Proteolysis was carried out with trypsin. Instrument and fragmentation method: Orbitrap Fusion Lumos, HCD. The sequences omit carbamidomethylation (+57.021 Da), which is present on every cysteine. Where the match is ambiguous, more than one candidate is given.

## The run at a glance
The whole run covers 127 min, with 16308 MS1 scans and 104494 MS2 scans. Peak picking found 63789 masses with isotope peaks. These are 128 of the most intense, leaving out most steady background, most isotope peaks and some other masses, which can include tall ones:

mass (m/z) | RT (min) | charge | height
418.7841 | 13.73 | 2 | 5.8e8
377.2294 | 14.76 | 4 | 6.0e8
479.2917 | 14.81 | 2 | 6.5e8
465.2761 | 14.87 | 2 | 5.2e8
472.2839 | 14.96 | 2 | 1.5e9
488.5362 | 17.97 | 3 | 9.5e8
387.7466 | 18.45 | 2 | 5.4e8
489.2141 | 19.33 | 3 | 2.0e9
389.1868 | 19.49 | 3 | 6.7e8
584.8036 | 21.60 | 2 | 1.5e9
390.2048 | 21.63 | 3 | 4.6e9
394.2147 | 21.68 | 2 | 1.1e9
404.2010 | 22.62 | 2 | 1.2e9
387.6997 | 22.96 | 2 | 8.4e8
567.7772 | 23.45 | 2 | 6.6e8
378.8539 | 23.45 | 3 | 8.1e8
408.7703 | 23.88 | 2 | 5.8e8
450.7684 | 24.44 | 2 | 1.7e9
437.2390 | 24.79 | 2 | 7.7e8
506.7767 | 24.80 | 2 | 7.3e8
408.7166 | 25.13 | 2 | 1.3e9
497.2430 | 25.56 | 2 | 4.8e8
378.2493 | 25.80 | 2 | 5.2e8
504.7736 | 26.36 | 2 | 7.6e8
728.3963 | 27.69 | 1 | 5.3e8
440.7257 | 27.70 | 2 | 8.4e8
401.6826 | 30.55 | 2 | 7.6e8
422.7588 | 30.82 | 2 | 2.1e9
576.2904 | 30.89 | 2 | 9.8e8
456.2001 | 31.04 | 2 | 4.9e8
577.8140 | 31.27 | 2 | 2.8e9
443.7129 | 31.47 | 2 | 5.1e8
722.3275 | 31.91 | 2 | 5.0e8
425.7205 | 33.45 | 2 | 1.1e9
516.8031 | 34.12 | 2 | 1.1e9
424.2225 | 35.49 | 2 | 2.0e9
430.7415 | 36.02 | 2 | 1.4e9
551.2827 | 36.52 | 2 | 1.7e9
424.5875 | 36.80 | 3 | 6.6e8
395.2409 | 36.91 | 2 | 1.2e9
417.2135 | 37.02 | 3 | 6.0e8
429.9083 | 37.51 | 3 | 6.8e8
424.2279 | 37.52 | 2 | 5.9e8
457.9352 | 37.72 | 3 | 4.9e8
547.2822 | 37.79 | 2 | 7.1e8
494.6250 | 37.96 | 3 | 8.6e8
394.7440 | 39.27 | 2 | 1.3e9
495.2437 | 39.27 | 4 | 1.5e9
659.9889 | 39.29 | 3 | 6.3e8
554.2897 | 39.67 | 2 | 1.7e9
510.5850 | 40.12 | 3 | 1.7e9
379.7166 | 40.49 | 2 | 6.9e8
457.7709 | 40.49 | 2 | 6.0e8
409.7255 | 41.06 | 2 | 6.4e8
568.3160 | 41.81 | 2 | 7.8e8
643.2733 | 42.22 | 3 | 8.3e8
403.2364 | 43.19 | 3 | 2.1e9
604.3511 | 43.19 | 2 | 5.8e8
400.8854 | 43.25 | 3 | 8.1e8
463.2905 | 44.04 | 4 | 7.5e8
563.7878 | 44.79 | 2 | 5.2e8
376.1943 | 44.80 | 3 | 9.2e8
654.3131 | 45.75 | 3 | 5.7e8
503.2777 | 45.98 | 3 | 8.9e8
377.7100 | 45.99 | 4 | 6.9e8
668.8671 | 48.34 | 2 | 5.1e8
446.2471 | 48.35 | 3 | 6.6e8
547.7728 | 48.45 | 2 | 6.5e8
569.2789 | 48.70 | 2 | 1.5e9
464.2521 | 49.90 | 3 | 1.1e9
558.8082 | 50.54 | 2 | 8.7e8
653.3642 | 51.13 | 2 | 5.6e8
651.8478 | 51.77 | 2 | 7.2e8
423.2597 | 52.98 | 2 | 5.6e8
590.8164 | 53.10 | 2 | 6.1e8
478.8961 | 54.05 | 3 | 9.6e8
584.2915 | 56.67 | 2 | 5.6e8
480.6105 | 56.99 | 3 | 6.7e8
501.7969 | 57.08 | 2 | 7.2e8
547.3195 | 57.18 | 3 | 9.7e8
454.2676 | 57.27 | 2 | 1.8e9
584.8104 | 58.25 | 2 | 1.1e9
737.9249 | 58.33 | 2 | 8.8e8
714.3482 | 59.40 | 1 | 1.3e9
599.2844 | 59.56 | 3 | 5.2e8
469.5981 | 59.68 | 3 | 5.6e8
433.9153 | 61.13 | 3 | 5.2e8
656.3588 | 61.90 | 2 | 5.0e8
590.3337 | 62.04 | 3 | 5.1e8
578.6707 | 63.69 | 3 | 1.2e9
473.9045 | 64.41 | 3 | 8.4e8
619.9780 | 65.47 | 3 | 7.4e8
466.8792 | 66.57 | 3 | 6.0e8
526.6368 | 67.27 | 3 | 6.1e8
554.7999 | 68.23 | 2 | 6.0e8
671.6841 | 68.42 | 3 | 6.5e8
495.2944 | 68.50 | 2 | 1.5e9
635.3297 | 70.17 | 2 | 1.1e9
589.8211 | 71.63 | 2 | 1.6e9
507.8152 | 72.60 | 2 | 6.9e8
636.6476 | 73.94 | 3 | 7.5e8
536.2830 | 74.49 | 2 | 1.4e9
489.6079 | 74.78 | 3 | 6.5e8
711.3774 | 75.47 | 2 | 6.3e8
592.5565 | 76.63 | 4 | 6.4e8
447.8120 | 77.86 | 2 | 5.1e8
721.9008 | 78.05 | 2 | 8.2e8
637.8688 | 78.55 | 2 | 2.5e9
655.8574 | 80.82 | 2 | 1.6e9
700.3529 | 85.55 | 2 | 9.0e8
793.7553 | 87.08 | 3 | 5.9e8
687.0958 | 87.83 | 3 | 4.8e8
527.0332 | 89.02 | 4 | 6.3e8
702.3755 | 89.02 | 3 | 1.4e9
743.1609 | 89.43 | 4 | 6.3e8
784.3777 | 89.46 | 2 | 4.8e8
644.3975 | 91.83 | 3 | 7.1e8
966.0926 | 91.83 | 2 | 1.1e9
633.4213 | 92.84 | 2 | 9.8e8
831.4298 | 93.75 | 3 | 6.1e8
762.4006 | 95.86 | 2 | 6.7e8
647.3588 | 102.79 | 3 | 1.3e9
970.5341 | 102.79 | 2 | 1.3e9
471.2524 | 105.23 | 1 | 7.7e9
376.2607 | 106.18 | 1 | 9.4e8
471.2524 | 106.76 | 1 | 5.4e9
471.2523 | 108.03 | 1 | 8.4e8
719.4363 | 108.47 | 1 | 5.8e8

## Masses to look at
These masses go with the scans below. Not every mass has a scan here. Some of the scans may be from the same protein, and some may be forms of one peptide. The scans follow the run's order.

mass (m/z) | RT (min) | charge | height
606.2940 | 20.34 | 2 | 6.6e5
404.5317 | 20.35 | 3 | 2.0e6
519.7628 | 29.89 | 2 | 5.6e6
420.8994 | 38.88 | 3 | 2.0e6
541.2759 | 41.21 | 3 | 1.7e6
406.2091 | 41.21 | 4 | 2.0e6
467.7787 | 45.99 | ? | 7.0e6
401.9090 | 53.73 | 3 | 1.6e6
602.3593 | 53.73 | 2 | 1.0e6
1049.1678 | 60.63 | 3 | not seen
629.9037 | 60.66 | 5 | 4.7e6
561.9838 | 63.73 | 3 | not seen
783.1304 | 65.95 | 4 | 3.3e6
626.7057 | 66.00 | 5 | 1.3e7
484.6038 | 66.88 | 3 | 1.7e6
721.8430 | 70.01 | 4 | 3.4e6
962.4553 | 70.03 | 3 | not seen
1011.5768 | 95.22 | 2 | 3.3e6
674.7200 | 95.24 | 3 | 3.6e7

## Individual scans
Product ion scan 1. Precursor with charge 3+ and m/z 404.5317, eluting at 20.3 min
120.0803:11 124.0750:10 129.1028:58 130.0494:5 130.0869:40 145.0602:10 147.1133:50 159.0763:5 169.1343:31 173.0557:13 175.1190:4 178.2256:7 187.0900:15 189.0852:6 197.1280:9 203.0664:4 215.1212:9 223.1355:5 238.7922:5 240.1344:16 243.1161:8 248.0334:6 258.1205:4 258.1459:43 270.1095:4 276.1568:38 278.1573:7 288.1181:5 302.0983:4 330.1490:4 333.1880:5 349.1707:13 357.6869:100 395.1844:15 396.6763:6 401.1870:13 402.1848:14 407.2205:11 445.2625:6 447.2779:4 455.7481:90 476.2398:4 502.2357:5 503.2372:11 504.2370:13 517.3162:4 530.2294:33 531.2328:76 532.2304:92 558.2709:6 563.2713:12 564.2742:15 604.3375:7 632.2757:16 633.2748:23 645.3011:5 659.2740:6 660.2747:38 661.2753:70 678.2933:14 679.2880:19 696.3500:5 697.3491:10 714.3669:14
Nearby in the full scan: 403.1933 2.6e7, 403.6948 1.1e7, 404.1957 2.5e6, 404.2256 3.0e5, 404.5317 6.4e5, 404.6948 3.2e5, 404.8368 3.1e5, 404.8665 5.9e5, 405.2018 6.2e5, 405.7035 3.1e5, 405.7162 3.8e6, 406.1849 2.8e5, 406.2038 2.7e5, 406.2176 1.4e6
Identified fragments:
175.1190,y_1
445.2625,y_4
223.1355,y_4(2+)
714.3669,y_7
357.6869,y_7(2+)
407.2205,y_8(2+)
455.7481,y_9(2+)
173.0557,b_2
302.0983,b_3
696.3500,y_7-H2O
349.1707,y_7-NH3(2+)
145.0602,a_2
270.1095,internal PGD
Likeliest peptide: DGEPVPGDRGGR, probability 99%

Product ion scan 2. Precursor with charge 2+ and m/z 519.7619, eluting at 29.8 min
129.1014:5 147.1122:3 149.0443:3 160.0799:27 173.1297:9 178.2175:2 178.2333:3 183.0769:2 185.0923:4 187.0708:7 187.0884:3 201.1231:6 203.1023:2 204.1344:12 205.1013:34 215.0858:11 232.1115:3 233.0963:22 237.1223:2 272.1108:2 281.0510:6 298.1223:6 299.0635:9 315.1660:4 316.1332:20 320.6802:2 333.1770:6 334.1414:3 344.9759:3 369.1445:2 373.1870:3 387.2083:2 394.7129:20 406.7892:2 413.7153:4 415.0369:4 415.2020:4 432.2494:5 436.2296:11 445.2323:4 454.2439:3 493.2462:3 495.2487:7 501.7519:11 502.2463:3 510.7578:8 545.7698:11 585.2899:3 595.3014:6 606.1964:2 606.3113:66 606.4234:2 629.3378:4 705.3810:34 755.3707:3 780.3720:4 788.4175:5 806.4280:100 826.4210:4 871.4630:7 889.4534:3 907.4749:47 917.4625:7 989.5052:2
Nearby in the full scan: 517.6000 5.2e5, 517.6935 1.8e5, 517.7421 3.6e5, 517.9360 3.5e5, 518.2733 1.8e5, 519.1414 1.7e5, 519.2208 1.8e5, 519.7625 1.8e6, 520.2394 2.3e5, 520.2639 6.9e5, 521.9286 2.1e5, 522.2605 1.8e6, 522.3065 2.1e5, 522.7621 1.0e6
Identified fragments:
147.1122,y_1
204.1344,y_2
333.1770,y_3
432.2494,y_4
606.3113,y_6
705.3810,y_7
806.4280,y_8
907.4749,y_9
454.2439,y_9(2+)
233.0963,b_2
334.1414,b_3
129.1014,y_1-H2O
315.1660,y_3-H2O
502.2463,y_5-NH3
788.4175,y_8-H2O
394.7129,y_8-H2O(2+)
889.4534,y_9-H2O
445.2323,y_9-H2O(2+)
215.0858,b_2-H2O
316.1332,b_3-H2O
415.2020,b_4-H2O
205.1013,a_2
510.7578,precursor-H2O(2+)
173.1297,internal TV-CO
185.0923,internal TT-H2O
187.0708,internal EG
201.1231,internal TV
203.1023,internal TT
Likeliest peptide: MTTVSSVEGK, probability 99%

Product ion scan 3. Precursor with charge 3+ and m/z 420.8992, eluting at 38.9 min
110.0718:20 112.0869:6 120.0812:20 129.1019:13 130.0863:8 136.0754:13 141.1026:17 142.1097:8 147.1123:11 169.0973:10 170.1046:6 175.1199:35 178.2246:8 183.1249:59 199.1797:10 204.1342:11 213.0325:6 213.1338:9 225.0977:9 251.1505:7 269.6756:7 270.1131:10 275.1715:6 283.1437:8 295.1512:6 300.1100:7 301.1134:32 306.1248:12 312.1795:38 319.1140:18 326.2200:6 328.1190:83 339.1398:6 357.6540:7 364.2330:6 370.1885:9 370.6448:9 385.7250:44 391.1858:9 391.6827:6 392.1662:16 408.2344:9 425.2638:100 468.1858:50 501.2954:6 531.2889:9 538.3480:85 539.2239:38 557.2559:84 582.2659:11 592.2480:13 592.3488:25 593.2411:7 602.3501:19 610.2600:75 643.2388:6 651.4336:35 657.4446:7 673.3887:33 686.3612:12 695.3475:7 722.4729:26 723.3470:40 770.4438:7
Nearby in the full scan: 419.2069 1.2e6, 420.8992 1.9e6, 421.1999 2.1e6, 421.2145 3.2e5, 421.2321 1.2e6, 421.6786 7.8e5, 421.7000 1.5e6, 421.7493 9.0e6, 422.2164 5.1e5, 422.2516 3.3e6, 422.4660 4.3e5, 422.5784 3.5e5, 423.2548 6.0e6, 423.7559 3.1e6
Identified fragments:
175.1199,y_1
312.1795,y_2
425.2638,y_3
213.1338,y_3(2+)
538.3480,y_4
269.6756,y_4(2+)
651.4336,y_5
326.2200,y_5(2+)
722.4729,y_6
225.0977,b_2
339.1398,b_3
468.1858,b_4
539.2239,b_5
270.1131,b_5(2+)
610.2600,b_6
723.3470,b_7
295.1512,y_2-NH3
408.2344,y_3-NH3
592.2480,b_6-H2O
582.2659,a_6
695.3475,a_7
251.1505,internal LH
364.2330,internal ILH
110.0718,imm(H)
112.0869,imm(R-NH3)
Likeliest peptide: HSNEAALILHR, probability 99%

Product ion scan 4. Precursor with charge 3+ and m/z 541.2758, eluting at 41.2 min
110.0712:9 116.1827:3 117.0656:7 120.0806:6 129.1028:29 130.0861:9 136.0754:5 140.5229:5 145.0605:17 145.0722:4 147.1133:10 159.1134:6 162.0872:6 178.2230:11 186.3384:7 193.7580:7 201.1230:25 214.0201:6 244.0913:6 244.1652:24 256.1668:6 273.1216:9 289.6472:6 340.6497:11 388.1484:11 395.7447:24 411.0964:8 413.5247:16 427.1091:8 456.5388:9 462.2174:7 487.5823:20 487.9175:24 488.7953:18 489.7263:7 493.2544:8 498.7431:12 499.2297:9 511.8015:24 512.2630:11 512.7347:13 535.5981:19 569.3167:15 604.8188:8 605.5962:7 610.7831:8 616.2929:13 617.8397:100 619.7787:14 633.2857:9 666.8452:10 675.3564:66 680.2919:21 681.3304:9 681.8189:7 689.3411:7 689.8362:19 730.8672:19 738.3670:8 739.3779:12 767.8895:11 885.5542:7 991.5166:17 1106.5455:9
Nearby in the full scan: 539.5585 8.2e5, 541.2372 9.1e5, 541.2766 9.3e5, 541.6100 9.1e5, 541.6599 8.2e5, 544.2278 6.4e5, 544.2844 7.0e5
Identified fragments:
147.1133,y_1
244.1652,y_2
511.8015,y_9(2+)
569.3167,y_10(2+)
617.8397,y_11(2+)
675.3564,y_12(2+)
739.3779,y_13(2+)
767.8895,y_14(2+)
512.2630,y_14(3+)
145.0605,b_2
273.1216,b_3
388.1484,b_4
633.2857,b_12(2+)
689.8362,b_13(2+)
738.3670,b_14(2+)
129.1028,y_1-H2O
130.0861,y_1-NH3
666.8452,y_12-NH3(2+)
730.8672,y_13-NH3(2+)
117.0656,a_2
535.5981,precursor-NH3(3+)
110.0712,imm(H)
120.0806,imm(F)
Likeliest peptide: SGQDPDHFRPAGLPK, probability 99%

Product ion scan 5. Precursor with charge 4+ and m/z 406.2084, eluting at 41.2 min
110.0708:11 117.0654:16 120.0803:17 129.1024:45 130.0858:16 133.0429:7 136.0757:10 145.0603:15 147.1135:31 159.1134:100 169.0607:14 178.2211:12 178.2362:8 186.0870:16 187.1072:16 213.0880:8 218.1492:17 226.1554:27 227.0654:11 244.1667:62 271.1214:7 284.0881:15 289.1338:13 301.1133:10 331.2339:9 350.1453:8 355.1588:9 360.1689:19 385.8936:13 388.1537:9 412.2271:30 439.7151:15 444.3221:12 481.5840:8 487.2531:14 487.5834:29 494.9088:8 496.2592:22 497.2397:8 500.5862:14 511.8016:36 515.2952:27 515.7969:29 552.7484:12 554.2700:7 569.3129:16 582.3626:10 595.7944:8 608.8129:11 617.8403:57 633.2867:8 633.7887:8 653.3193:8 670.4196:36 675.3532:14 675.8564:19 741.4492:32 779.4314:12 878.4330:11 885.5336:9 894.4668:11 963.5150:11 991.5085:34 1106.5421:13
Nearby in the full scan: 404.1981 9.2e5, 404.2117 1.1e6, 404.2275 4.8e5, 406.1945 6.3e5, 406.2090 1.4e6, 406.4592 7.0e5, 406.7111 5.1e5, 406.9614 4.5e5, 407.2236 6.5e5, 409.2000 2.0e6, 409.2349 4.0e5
Same neutral mass as scan 4, at another charge and at about the same time. Shared peaks include scan 4's b_2, b_12(2+), y_1, y_2, y_9(2+), y_10(2+), y_11(2+) and y_12(2+).
Identified fragments:
147.1135,y_1
244.1667,y_2
582.3626,y_6
885.5336,y_8
511.8016,y_9(2+)
569.3129,y_10(2+)
617.8403,y_11(2+)
412.2271,y_11(3+)
675.3532,y_12(2+)
145.0603,b_2
633.2867,b_12(2+)
129.1024,y_1-H2O
130.0858,y_1-NH3
226.1554,y_2-H2O
117.0654,a_2
301.1133,internal GQD
350.1453,internal PDH
653.3193,internal PDHFR
110.0708,imm(H)
120.0803,imm(F)
633.7887,b_12(2+) isotope
675.8564,y_12(2+) isotope
Likeliest peptide: SGQDPDHFRPAGLPK, probability 99%
Probable co-eluting peptide: SVCKAPELLAK, charge 3, m/z 405.90; its peaks: b_2 187.1072, y_2 218.1492, y_3 331.2339, y_4 444.3221, y_6 670.4196, y_7 741.4492

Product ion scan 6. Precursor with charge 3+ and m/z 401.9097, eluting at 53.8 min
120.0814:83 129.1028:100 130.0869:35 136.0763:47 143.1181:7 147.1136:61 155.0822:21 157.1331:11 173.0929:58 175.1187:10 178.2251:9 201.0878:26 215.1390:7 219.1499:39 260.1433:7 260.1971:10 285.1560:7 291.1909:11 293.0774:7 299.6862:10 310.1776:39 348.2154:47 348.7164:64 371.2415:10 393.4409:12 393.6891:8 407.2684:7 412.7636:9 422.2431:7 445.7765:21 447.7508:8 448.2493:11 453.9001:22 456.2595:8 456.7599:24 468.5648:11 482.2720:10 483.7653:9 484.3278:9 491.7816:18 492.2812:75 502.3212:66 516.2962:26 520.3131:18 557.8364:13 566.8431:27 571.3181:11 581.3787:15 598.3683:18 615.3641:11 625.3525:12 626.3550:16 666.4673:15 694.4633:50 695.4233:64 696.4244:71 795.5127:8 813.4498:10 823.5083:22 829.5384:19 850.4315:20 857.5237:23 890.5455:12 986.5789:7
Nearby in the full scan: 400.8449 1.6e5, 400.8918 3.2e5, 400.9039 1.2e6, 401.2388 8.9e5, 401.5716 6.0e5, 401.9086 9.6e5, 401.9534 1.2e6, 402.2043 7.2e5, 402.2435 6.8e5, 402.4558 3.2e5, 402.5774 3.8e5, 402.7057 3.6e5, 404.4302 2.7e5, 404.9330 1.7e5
Identified fragments:
147.1136,y_1
310.1776,y_2
520.3131,y_4
890.5455,y_7
445.7765,y_7(2+)
502.3212,y_8(2+)
566.8431,y_9(2+)
201.0878,b_2
571.3181,b_5
129.1028,y_1-H2O
130.0869,y_1-NH3
557.8364,y_9-H2O(2+)
173.0929,a_2
371.2415,internal ITR
484.3278,internal ITRI
136.0763,imm(Y)
Likeliest peptide: AEITRIPLYK, probability 99%

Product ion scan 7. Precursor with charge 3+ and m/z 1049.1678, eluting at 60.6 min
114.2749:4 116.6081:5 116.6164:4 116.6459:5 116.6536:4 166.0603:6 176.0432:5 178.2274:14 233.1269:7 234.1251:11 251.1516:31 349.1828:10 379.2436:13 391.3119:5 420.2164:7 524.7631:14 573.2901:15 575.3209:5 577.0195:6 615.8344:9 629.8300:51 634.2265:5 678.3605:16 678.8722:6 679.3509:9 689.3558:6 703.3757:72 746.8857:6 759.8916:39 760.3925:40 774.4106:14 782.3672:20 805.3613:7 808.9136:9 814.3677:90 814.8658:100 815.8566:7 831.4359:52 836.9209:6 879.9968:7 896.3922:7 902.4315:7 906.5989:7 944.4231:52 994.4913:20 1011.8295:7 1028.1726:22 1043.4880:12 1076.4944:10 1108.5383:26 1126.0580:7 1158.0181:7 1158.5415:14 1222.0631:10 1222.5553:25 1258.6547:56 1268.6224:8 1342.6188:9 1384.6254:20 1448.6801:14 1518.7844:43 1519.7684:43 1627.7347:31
Identified fragments:
349.1828,y_3
420.2164,y_4
703.3757,y_7
774.4106,y_8
831.4359,y_9
994.4913,y_10
1108.5383,y_11
1342.6188,y_13
1627.7347,y_16
814.3677,y_16(2+)
944.4231,y_18(2+)
251.1516,b_2
379.2436,b_3
524.7631,b_8(2+)
573.2901,b_9(2+)
1258.6547,b_10
629.8300,b_10(2+)
678.3605,b_11(2+)
1518.7844,b_12
759.8916,b_12(2+)
836.9209,b_14(2+)
902.4315,b_15(2+)
1076.4944,b_18(2+)
1158.0181,b_19(2+)
1222.0631,b_21(2+)
782.3672,y_16-CH4SO(2+)
805.3613,y_16-H2O(2+)
1043.4880,precursor-NH3(3+)
760.3925,b_12(2+) isotope
814.8658,y_16(2+) isotope
1222.5553,b_21(2+) isotope
Likeliest peptide: IHKPHFCQPLPYPGMSM[Oxidation]NYGAP[Oxidation]GLASSR, probability 70%; or IHKPHFCQPLPYPGM[Oxidation]SMNYGAP[Oxidation]GLASSR, probability 25%
Same sequence; the site is what is uncertain.

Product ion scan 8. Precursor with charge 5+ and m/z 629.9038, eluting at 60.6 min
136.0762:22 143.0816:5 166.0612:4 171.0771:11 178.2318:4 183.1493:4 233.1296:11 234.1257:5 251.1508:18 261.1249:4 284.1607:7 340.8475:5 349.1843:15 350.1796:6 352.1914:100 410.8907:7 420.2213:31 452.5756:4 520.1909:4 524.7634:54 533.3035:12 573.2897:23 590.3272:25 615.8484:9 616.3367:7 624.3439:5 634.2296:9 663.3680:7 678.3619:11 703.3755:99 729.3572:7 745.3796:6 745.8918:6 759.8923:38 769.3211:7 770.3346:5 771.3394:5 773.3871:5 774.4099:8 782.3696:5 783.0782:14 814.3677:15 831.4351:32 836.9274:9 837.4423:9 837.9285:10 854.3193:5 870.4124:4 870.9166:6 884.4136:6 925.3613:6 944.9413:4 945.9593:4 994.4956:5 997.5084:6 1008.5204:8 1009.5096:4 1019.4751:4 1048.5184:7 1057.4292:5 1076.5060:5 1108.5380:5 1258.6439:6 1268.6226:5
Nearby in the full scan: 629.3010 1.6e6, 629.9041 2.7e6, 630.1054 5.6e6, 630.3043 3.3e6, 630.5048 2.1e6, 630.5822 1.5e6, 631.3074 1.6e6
Identified fragments:
349.1843,y_3
420.2213,y_4
533.3035,y_5
590.3272,y_6
703.3755,y_7
352.1914,y_7(2+)
774.4099,y_8
831.4351,y_9
994.4956,y_10
1108.5380,y_11
814.3677,y_16(2+)
251.1508,b_2
1048.5184,b_8
524.7634,b_8(2+)
350.1796,b_8(3+)
573.2897,b_9(2+)
1258.6439,b_10
678.3619,b_11(2+)
452.5756,b_11(3+)
759.8923,b_12(2+)
836.9274,b_14(2+)
945.9593,b_16(2+)
1019.4751,b_17(2+)
1076.5060,b_18(2+)
782.3696,y_16-CH4SO(2+)
143.0816,internal P[Oxidation]G-CO
171.0771,internal P[Oxidation]G
233.1296,internal PY-CO
261.1249,internal PY
284.1607,internal P[Oxidation]GL
520.1909,internal PGMSM[Oxidation]
136.0762,imm(Y)
Likeliest peptide: IHKPHFCQPLPYPGMSM[Oxidation]NYGAP[Oxidation]GLASSR, probability 85%; or IHKPHFCQPLPYPGM[Oxidation]SMNYGAP[Oxidation]GLASSR, probability 15%
Same sequence; the site is what is uncertain.

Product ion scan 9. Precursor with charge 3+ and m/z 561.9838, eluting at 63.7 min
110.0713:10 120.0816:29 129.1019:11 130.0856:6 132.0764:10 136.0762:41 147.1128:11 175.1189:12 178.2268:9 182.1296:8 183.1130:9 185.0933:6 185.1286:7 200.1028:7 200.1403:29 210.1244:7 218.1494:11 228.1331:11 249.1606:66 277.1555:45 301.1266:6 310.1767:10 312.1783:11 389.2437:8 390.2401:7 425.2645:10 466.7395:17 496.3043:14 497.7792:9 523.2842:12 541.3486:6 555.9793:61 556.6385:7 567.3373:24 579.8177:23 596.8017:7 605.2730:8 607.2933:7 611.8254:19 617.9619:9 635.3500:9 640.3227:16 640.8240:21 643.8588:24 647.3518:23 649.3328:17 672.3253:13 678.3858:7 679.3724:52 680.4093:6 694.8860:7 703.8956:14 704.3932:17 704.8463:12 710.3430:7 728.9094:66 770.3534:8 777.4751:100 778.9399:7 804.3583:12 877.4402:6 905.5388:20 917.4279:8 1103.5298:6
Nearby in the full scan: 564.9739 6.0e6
Identified fragments:
175.1189,y_1
466.7395,y_7(2+)
523.2842,y_8(2+)
579.8177,y_9(2+)
643.8588,y_10(2+)
679.3724,y_11(2+)
728.9094,y_12(2+)
228.1331,b_2
635.3500,y_10-NH3(2+)
210.1244,b_2-H2O
310.1767,b_3-NH3
200.1403,a_2
555.9793,precursor-H2O(3+)
120.0816,imm(F)
Likeliest peptide: QVVAQILPFRDQNR, probability 98%

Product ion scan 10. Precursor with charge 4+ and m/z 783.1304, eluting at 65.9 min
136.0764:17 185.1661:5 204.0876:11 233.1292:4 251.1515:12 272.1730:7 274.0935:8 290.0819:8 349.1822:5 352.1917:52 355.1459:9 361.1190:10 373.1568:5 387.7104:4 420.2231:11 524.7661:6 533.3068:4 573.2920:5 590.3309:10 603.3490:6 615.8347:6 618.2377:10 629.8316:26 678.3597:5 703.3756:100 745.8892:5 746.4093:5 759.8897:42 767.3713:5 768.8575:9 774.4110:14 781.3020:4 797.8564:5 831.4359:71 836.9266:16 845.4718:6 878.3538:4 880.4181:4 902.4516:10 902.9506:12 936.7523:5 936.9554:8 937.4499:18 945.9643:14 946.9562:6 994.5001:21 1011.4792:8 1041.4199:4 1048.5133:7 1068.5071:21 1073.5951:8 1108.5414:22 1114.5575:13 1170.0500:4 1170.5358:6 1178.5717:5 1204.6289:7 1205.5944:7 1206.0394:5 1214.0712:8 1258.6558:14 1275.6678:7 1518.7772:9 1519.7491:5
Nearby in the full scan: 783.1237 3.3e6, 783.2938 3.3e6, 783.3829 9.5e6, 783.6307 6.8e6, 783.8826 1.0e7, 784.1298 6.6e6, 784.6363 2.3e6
Relative to scan 8, the neutral mass is about 15.99 Da lighter. Recurring here: scan 8's y_5, y_6, y_7, y_7(2+), y_8, y_9, y_10 and y_11. Moved by the same mass, divided by the ion's charge: that scan's b_17(2+) to 1011.4792, b_18(2+) to 1068.5071.
Identified fragments:
349.1822,y_3
420.2231,y_4
533.3068,y_5
590.3309,y_6
703.3756,y_7
352.1917,y_7(2+)
774.4110,y_8
387.7104,y_8(2+)
831.4359,y_9
994.5001,y_10
1108.5414,y_11
251.1515,b_2
1048.5133,b_8
524.7661,b_8(2+)
573.2920,b_9(2+)
1258.6558,b_10
629.8316,b_10(2+)
678.3597,b_11(2+)
1518.7772,b_12
759.8897,b_12(2+)
836.9266,b_14(2+)
902.4516,b_15(2+)
945.9643,b_16(2+)
1011.4792,b_17(2+)
1068.5071,b_18(2+)
1214.0712,b_21(2+)
797.8564,y_16-NH3(2+)
936.9554,b_16-H2O(2+)
937.4499,b_16-NH3(2+)
373.1568,internal PGMS
618.2377,internal PGMSMN
136.0764,imm(Y)
902.9506,b_15(2+) isotope
Likeliest peptide: IHKPHFCQPLPYPGMSMNYGAP[Oxidation]GLASSR, probability 99%

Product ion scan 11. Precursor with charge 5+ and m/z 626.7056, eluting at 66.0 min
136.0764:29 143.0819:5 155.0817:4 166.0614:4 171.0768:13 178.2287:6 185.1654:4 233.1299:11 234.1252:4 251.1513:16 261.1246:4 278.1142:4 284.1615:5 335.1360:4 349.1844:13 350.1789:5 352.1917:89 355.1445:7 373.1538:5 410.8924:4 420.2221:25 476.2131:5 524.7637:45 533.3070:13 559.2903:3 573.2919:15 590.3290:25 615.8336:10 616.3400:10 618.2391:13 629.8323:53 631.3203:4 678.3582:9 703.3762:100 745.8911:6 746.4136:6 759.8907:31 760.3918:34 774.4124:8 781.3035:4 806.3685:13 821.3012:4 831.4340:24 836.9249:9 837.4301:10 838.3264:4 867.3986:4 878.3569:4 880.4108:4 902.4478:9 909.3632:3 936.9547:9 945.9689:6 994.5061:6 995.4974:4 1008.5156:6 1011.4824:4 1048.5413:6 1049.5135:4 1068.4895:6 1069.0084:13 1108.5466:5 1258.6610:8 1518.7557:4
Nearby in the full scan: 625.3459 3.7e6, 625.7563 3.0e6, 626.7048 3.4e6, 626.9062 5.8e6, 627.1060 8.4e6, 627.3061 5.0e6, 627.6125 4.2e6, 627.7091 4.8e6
Same neutral mass as scan 10, in a different charge state and at about the same time. Recurring here: scan 10's y_5, y_6, y_7, y_7(2+), y_8, y_9, y_10 and y_11.
Identified fragments:
349.1844,y_3
420.2221,y_4
533.3070,y_5
590.3290,y_6
703.3762,y_7
352.1917,y_7(2+)
774.4124,y_8
831.4340,y_9
994.5061,y_10
1108.5466,y_11
806.3685,y_16(2+)
251.1513,b_2
524.7637,b_8(2+)
350.1789,b_8(3+)
573.2919,b_9(2+)
1258.6610,b_10
629.8323,b_10(2+)
678.3582,b_11(2+)
759.8907,b_12(2+)
836.9249,b_14(2+)
902.4478,b_15(2+)
945.9689,b_16(2+)
1011.4824,b_17(2+)
936.9547,b_16-H2O(2+)
143.0819,internal P[Oxidation]G-CO
155.0817,internal PG
171.0768,internal P[Oxidation]G
233.1299,internal PY-CO
261.1246,internal PY
278.1142,internal NY
284.1615,internal P[Oxidation]GL
335.1360,internal NYG
373.1538,internal PGMS
618.2391,internal PGMSMN
136.0764,imm(Y)
760.3918,b_12(2+) isotope
837.4301,b_14(2+) isotope
Likeliest peptide: IHKPHFCQPLPYPGMSMNYGAP[Oxidation]GLASSR, probability 99%

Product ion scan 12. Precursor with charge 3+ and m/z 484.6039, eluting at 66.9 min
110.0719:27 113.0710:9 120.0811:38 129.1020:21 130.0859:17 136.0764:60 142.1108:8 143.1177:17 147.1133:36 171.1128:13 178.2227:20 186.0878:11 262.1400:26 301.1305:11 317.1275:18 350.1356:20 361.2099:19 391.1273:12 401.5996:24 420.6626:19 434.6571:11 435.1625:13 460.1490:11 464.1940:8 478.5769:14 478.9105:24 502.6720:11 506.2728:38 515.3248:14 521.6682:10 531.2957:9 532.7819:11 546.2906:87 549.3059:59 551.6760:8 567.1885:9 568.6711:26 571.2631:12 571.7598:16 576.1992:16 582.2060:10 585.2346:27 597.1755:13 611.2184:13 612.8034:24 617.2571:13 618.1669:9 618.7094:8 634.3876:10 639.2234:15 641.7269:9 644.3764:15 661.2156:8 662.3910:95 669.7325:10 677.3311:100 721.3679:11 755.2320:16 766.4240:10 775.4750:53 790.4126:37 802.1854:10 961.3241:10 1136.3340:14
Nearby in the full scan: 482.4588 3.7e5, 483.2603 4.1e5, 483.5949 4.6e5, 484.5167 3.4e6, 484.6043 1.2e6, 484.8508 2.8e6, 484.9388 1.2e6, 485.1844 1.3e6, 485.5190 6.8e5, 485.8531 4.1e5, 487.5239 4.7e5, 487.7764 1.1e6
Identified fragments:
147.1133,y_1
262.1400,y_2
361.2099,y_3
546.2906,y_5
677.3311,y_6
790.4126,y_7
549.3059,b_5
662.3910,b_6
775.4750,b_7
129.1020,y_1-H2O
130.0859,y_1-NH3
531.2957,b_5-H2O
644.3764,b_6-H2O
143.1177,internal GI-CO
171.1128,internal GI
186.0878,internal GQ
317.1275,internal MGQ
136.0764,imm(Y)
Likeliest peptide: KGISYLLMGQVDK, probability 99%

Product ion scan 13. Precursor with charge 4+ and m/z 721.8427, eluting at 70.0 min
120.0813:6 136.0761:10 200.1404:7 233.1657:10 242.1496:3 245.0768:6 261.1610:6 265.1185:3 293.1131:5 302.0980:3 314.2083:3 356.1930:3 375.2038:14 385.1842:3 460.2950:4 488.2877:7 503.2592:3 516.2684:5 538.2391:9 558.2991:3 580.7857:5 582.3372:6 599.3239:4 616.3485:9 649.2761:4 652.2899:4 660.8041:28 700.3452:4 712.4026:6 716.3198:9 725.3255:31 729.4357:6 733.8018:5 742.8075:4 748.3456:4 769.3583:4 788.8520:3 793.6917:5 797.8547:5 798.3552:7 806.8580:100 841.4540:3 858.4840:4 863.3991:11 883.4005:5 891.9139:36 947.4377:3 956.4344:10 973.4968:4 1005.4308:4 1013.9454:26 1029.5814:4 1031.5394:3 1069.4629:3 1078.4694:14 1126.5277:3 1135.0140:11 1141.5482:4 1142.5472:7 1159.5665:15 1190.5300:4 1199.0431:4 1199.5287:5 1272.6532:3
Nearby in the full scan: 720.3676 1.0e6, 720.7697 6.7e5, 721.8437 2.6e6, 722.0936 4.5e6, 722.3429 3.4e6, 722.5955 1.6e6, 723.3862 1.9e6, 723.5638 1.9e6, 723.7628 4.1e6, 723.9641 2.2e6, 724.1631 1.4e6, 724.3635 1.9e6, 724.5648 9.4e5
Identified fragments:
1031.5394,y_9
516.2684,y_9(2+)
580.7857,y_10(2+)
660.8041,y_11(2+)
725.3255,y_12(2+)
806.8580,y_13(2+)
538.2391,y_13(3+)
863.3991,y_14(2+)
891.9139,y_15(2+)
956.4344,y_16(2+)
1013.9454,y_17(2+)
1078.4694,y_18(2+)
1135.0140,y_19(2+)
1199.0431,y_20(2+)
261.1610,b_2
375.2038,b_3
488.2877,b_4
616.3485,b_5
729.4357,b_6
858.4840,b_7
973.4968,b_8
1159.5665,b_10
1272.6532,b_11
652.2899,y_11-NH3(2+)
716.3198,y_12-H2O(2+)
797.8547,y_13-H2O(2+)
798.3552,y_13-NH3(2+)
883.4005,y_15-NH3(2+)
947.4377,y_16-H2O(2+)
1005.4308,y_17-NH3(2+)
1069.4629,y_18-H2O(2+)
1190.5300,y_20-NH3(2+)
599.3239,b_5-NH3
712.4026,b_6-NH3
841.4540,b_7-NH3
1141.5482,b_10-H2O
1142.5472,b_10-NH3
233.1657,a_2
460.2950,a_4
242.1496,internal IQ
245.0768,internal ED
265.1185,internal YE-CO
293.1131,internal YE
302.0980,internal DEG
356.1930,internal NIQ
120.0813,imm(F)
136.0761,imm(Y)
Likeliest peptide: IFNIQLEDEGIYECEAENNRGKDK, probability 99%

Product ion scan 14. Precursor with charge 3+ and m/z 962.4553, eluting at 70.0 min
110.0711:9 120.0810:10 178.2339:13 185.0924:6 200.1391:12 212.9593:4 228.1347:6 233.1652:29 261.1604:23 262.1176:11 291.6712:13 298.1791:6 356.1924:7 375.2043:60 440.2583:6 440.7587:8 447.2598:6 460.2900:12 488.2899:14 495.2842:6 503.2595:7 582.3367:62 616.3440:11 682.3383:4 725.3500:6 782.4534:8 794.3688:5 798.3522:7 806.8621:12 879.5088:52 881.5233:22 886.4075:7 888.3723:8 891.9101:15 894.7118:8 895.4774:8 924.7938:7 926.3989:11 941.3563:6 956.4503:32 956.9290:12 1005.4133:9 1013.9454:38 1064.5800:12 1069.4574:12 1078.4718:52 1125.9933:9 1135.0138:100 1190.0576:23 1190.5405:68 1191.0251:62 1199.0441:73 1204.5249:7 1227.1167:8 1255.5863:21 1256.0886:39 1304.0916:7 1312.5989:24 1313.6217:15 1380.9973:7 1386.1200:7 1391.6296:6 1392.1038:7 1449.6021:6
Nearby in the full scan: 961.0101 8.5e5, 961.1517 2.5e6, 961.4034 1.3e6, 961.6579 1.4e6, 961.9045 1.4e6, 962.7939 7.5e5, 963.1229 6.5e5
Identified fragments:
447.2598,y_4
806.8621,y_13(2+)
891.9101,y_15(2+)
1013.9454,y_17(2+)
1078.4718,y_18(2+)
1135.0138,y_19(2+)
1199.0441,y_20(2+)
1255.5863,y_21(2+)
1312.5989,y_22(2+)
1386.1200,y_23(2+)
261.1604,b_2
375.2043,b_3
488.2899,b_4
616.3440,b_5
798.3522,y_13-NH3(2+)
1069.4574,y_18-H2O(2+)
1125.9933,y_19-H2O(2+)
1190.5405,y_20-NH3(2+)
1304.0916,y_22-NH3(2+)
233.1652,a_2
956.4503,precursor-NH3(3+)
200.1391,internal NI-CO
228.1347,internal NI
262.1176,internal FN
356.1924,internal NIQ
120.0810,imm(F)
1256.0886,y_21(2+) isotope
Likeliest peptide: IFNIQLEDEGIYECEAENNRGKDK via the M+1 peak, probability 90%

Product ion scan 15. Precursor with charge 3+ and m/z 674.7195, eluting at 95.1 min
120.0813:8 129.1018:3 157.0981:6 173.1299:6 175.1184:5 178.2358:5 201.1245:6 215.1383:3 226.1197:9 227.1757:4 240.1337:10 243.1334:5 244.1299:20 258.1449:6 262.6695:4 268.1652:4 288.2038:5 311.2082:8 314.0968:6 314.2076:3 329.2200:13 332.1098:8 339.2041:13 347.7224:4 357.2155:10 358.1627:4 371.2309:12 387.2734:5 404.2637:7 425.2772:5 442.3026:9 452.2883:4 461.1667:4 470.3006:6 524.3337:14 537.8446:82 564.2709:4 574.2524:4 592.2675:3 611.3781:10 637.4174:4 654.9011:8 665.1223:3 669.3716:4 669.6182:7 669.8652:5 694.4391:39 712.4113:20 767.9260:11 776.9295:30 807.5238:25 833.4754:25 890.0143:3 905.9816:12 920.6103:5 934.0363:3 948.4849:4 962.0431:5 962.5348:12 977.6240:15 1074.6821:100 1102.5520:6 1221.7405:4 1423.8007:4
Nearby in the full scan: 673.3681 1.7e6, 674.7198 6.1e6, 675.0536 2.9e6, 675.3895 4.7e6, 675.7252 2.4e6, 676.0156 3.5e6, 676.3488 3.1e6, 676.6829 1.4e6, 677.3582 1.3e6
Identified fragments:
175.1184,y_1
288.2038,y_2
387.2734,y_3
524.3337,y_4
262.6695,y_4(2+)
637.4174,y_5
694.4391,y_6
347.7224,y_6(2+)
807.5238,y_7
404.2637,y_7(2+)
920.6103,y_8
977.6240,y_9
1074.6821,y_10
537.8446,y_10(2+)
1221.7405,y_11
611.3781,y_11(2+)
654.9011,y_12(2+)
1423.8007,y_13
712.4113,y_13(2+)
776.9295,y_14(2+)
833.4754,y_15(2+)
890.0143,y_16(2+)
962.0431,y_18(2+)
157.0981,b_2
244.1299,b_3
357.2155,b_4
470.3006,b_5
948.4849,b_9
1102.5520,b_11
767.9260,y_14-H2O(2+)
226.1197,b_3-H2O
339.2041,b_4-H2O
452.2883,b_5-H2O
129.1018,a_2
329.2200,a_4
442.3026,a_5
173.1299,internal SL-CO
201.1245,internal SL
215.1383,internal LE-CO
227.1757,internal LL
240.1337,internal GSL-H2O
243.1334,internal LE
258.1449,internal GSL
268.1652,internal PGL
314.2076,internal SLL
332.1098,internal EDS
358.1627,internal LED
371.2309,internal GSLL
120.0813,imm(F)
Likeliest peptide: VGSLLEDSFPGLLGLHVLR, probability 99%

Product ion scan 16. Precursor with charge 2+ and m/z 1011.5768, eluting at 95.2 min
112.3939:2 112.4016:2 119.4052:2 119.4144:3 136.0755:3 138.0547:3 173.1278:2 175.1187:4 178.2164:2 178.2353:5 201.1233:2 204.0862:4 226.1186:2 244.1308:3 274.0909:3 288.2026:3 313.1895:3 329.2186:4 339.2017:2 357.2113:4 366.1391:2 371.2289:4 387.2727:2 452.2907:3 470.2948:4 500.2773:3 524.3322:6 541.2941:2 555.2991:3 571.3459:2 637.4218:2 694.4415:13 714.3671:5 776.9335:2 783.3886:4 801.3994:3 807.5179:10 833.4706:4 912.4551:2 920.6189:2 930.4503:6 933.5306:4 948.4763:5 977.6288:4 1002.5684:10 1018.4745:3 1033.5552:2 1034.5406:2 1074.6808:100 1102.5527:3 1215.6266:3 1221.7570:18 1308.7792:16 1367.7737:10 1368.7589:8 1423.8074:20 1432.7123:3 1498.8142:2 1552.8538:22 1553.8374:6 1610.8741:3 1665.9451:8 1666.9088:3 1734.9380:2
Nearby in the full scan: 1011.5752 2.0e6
The same neutral mass as scan 15, in a different charge state and at about the same time. Shared peaks include scan 15's y_7, y_8, y_9, y_10, y_11, y_13, y_14(2+) and y_15(2+).
Identified fragments:
175.1187,y_1
288.2026,y_2
387.2727,y_3
524.3322,y_4
637.4218,y_5
694.4415,y_6
807.5179,y_7
920.6189,y_8
977.6288,y_9
1074.6808,y_10
1221.7570,y_11
1308.7792,y_12
1423.8074,y_13
1552.8538,y_14
776.9335,y_14(2+)
1665.9451,y_15
833.4706,y_15(2+)
933.5306,y_17(2+)
244.1308,b_3
357.2113,b_4
470.2948,b_5
714.3671,b_7
801.3994,b_8
948.4763,b_9
1102.5527,b_11
1215.6266,b_12
1498.8142,b_15
1734.9380,b_17
226.1186,b_3-H2O
339.2017,b_4-H2O
452.2907,b_5-H2O
783.3886,b_8-H2O
930.4503,b_9-H2O
329.2186,a_4
1002.5684,precursor-H2O(2+)
173.1278,internal SL-CO
201.1233,internal SL
371.2289,internal GSLL
Likeliest peptide: VGSLLEDSFPGLLGLHVLR, probability 99%

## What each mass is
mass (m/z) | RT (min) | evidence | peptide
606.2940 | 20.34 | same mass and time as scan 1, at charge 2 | DGEPVPGDRGGR
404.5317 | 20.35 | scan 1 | DGEPVPGDRGGR
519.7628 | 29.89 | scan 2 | MTTVSSVEGK
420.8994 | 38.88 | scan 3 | HSNEAALILHR
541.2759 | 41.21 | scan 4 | SGQDPDHFRPAGLPK
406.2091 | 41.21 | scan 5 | SGQDPDHFRPAGLPK
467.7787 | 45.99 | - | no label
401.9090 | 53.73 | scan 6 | AEITRIPLYK
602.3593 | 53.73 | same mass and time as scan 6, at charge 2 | AEITRIPLYK
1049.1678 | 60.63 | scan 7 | IHKPHFCQPLPYPGMSM[Oxidation]NYGAP[Oxidation]GLASSR (site uncertain)
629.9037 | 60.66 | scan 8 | IHKPHFCQPLPYPGMSM[Oxidation]NYGAP[Oxidation]GLASSR (site uncertain)
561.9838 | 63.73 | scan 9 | QVVAQILPFRDQNR
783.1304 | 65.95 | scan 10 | IHKPHFCQPLPYPGMSMNYGAP[Oxidation]GLASSR
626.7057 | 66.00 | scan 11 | IHKPHFCQPLPYPGMSMNYGAP[Oxidation]GLASSR
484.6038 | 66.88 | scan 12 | KGISYLLMGQVDK
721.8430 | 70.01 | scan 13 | IFNIQLEDEGIYECEAENNRGKDK
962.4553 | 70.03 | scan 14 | IFNIQLEDEGIYECEAENNRGKDK via the M+1 peak
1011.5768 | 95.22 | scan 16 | VGSLLEDSFPGLLGLHVLR
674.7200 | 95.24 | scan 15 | VGSLLEDSFPGLLGLHVLR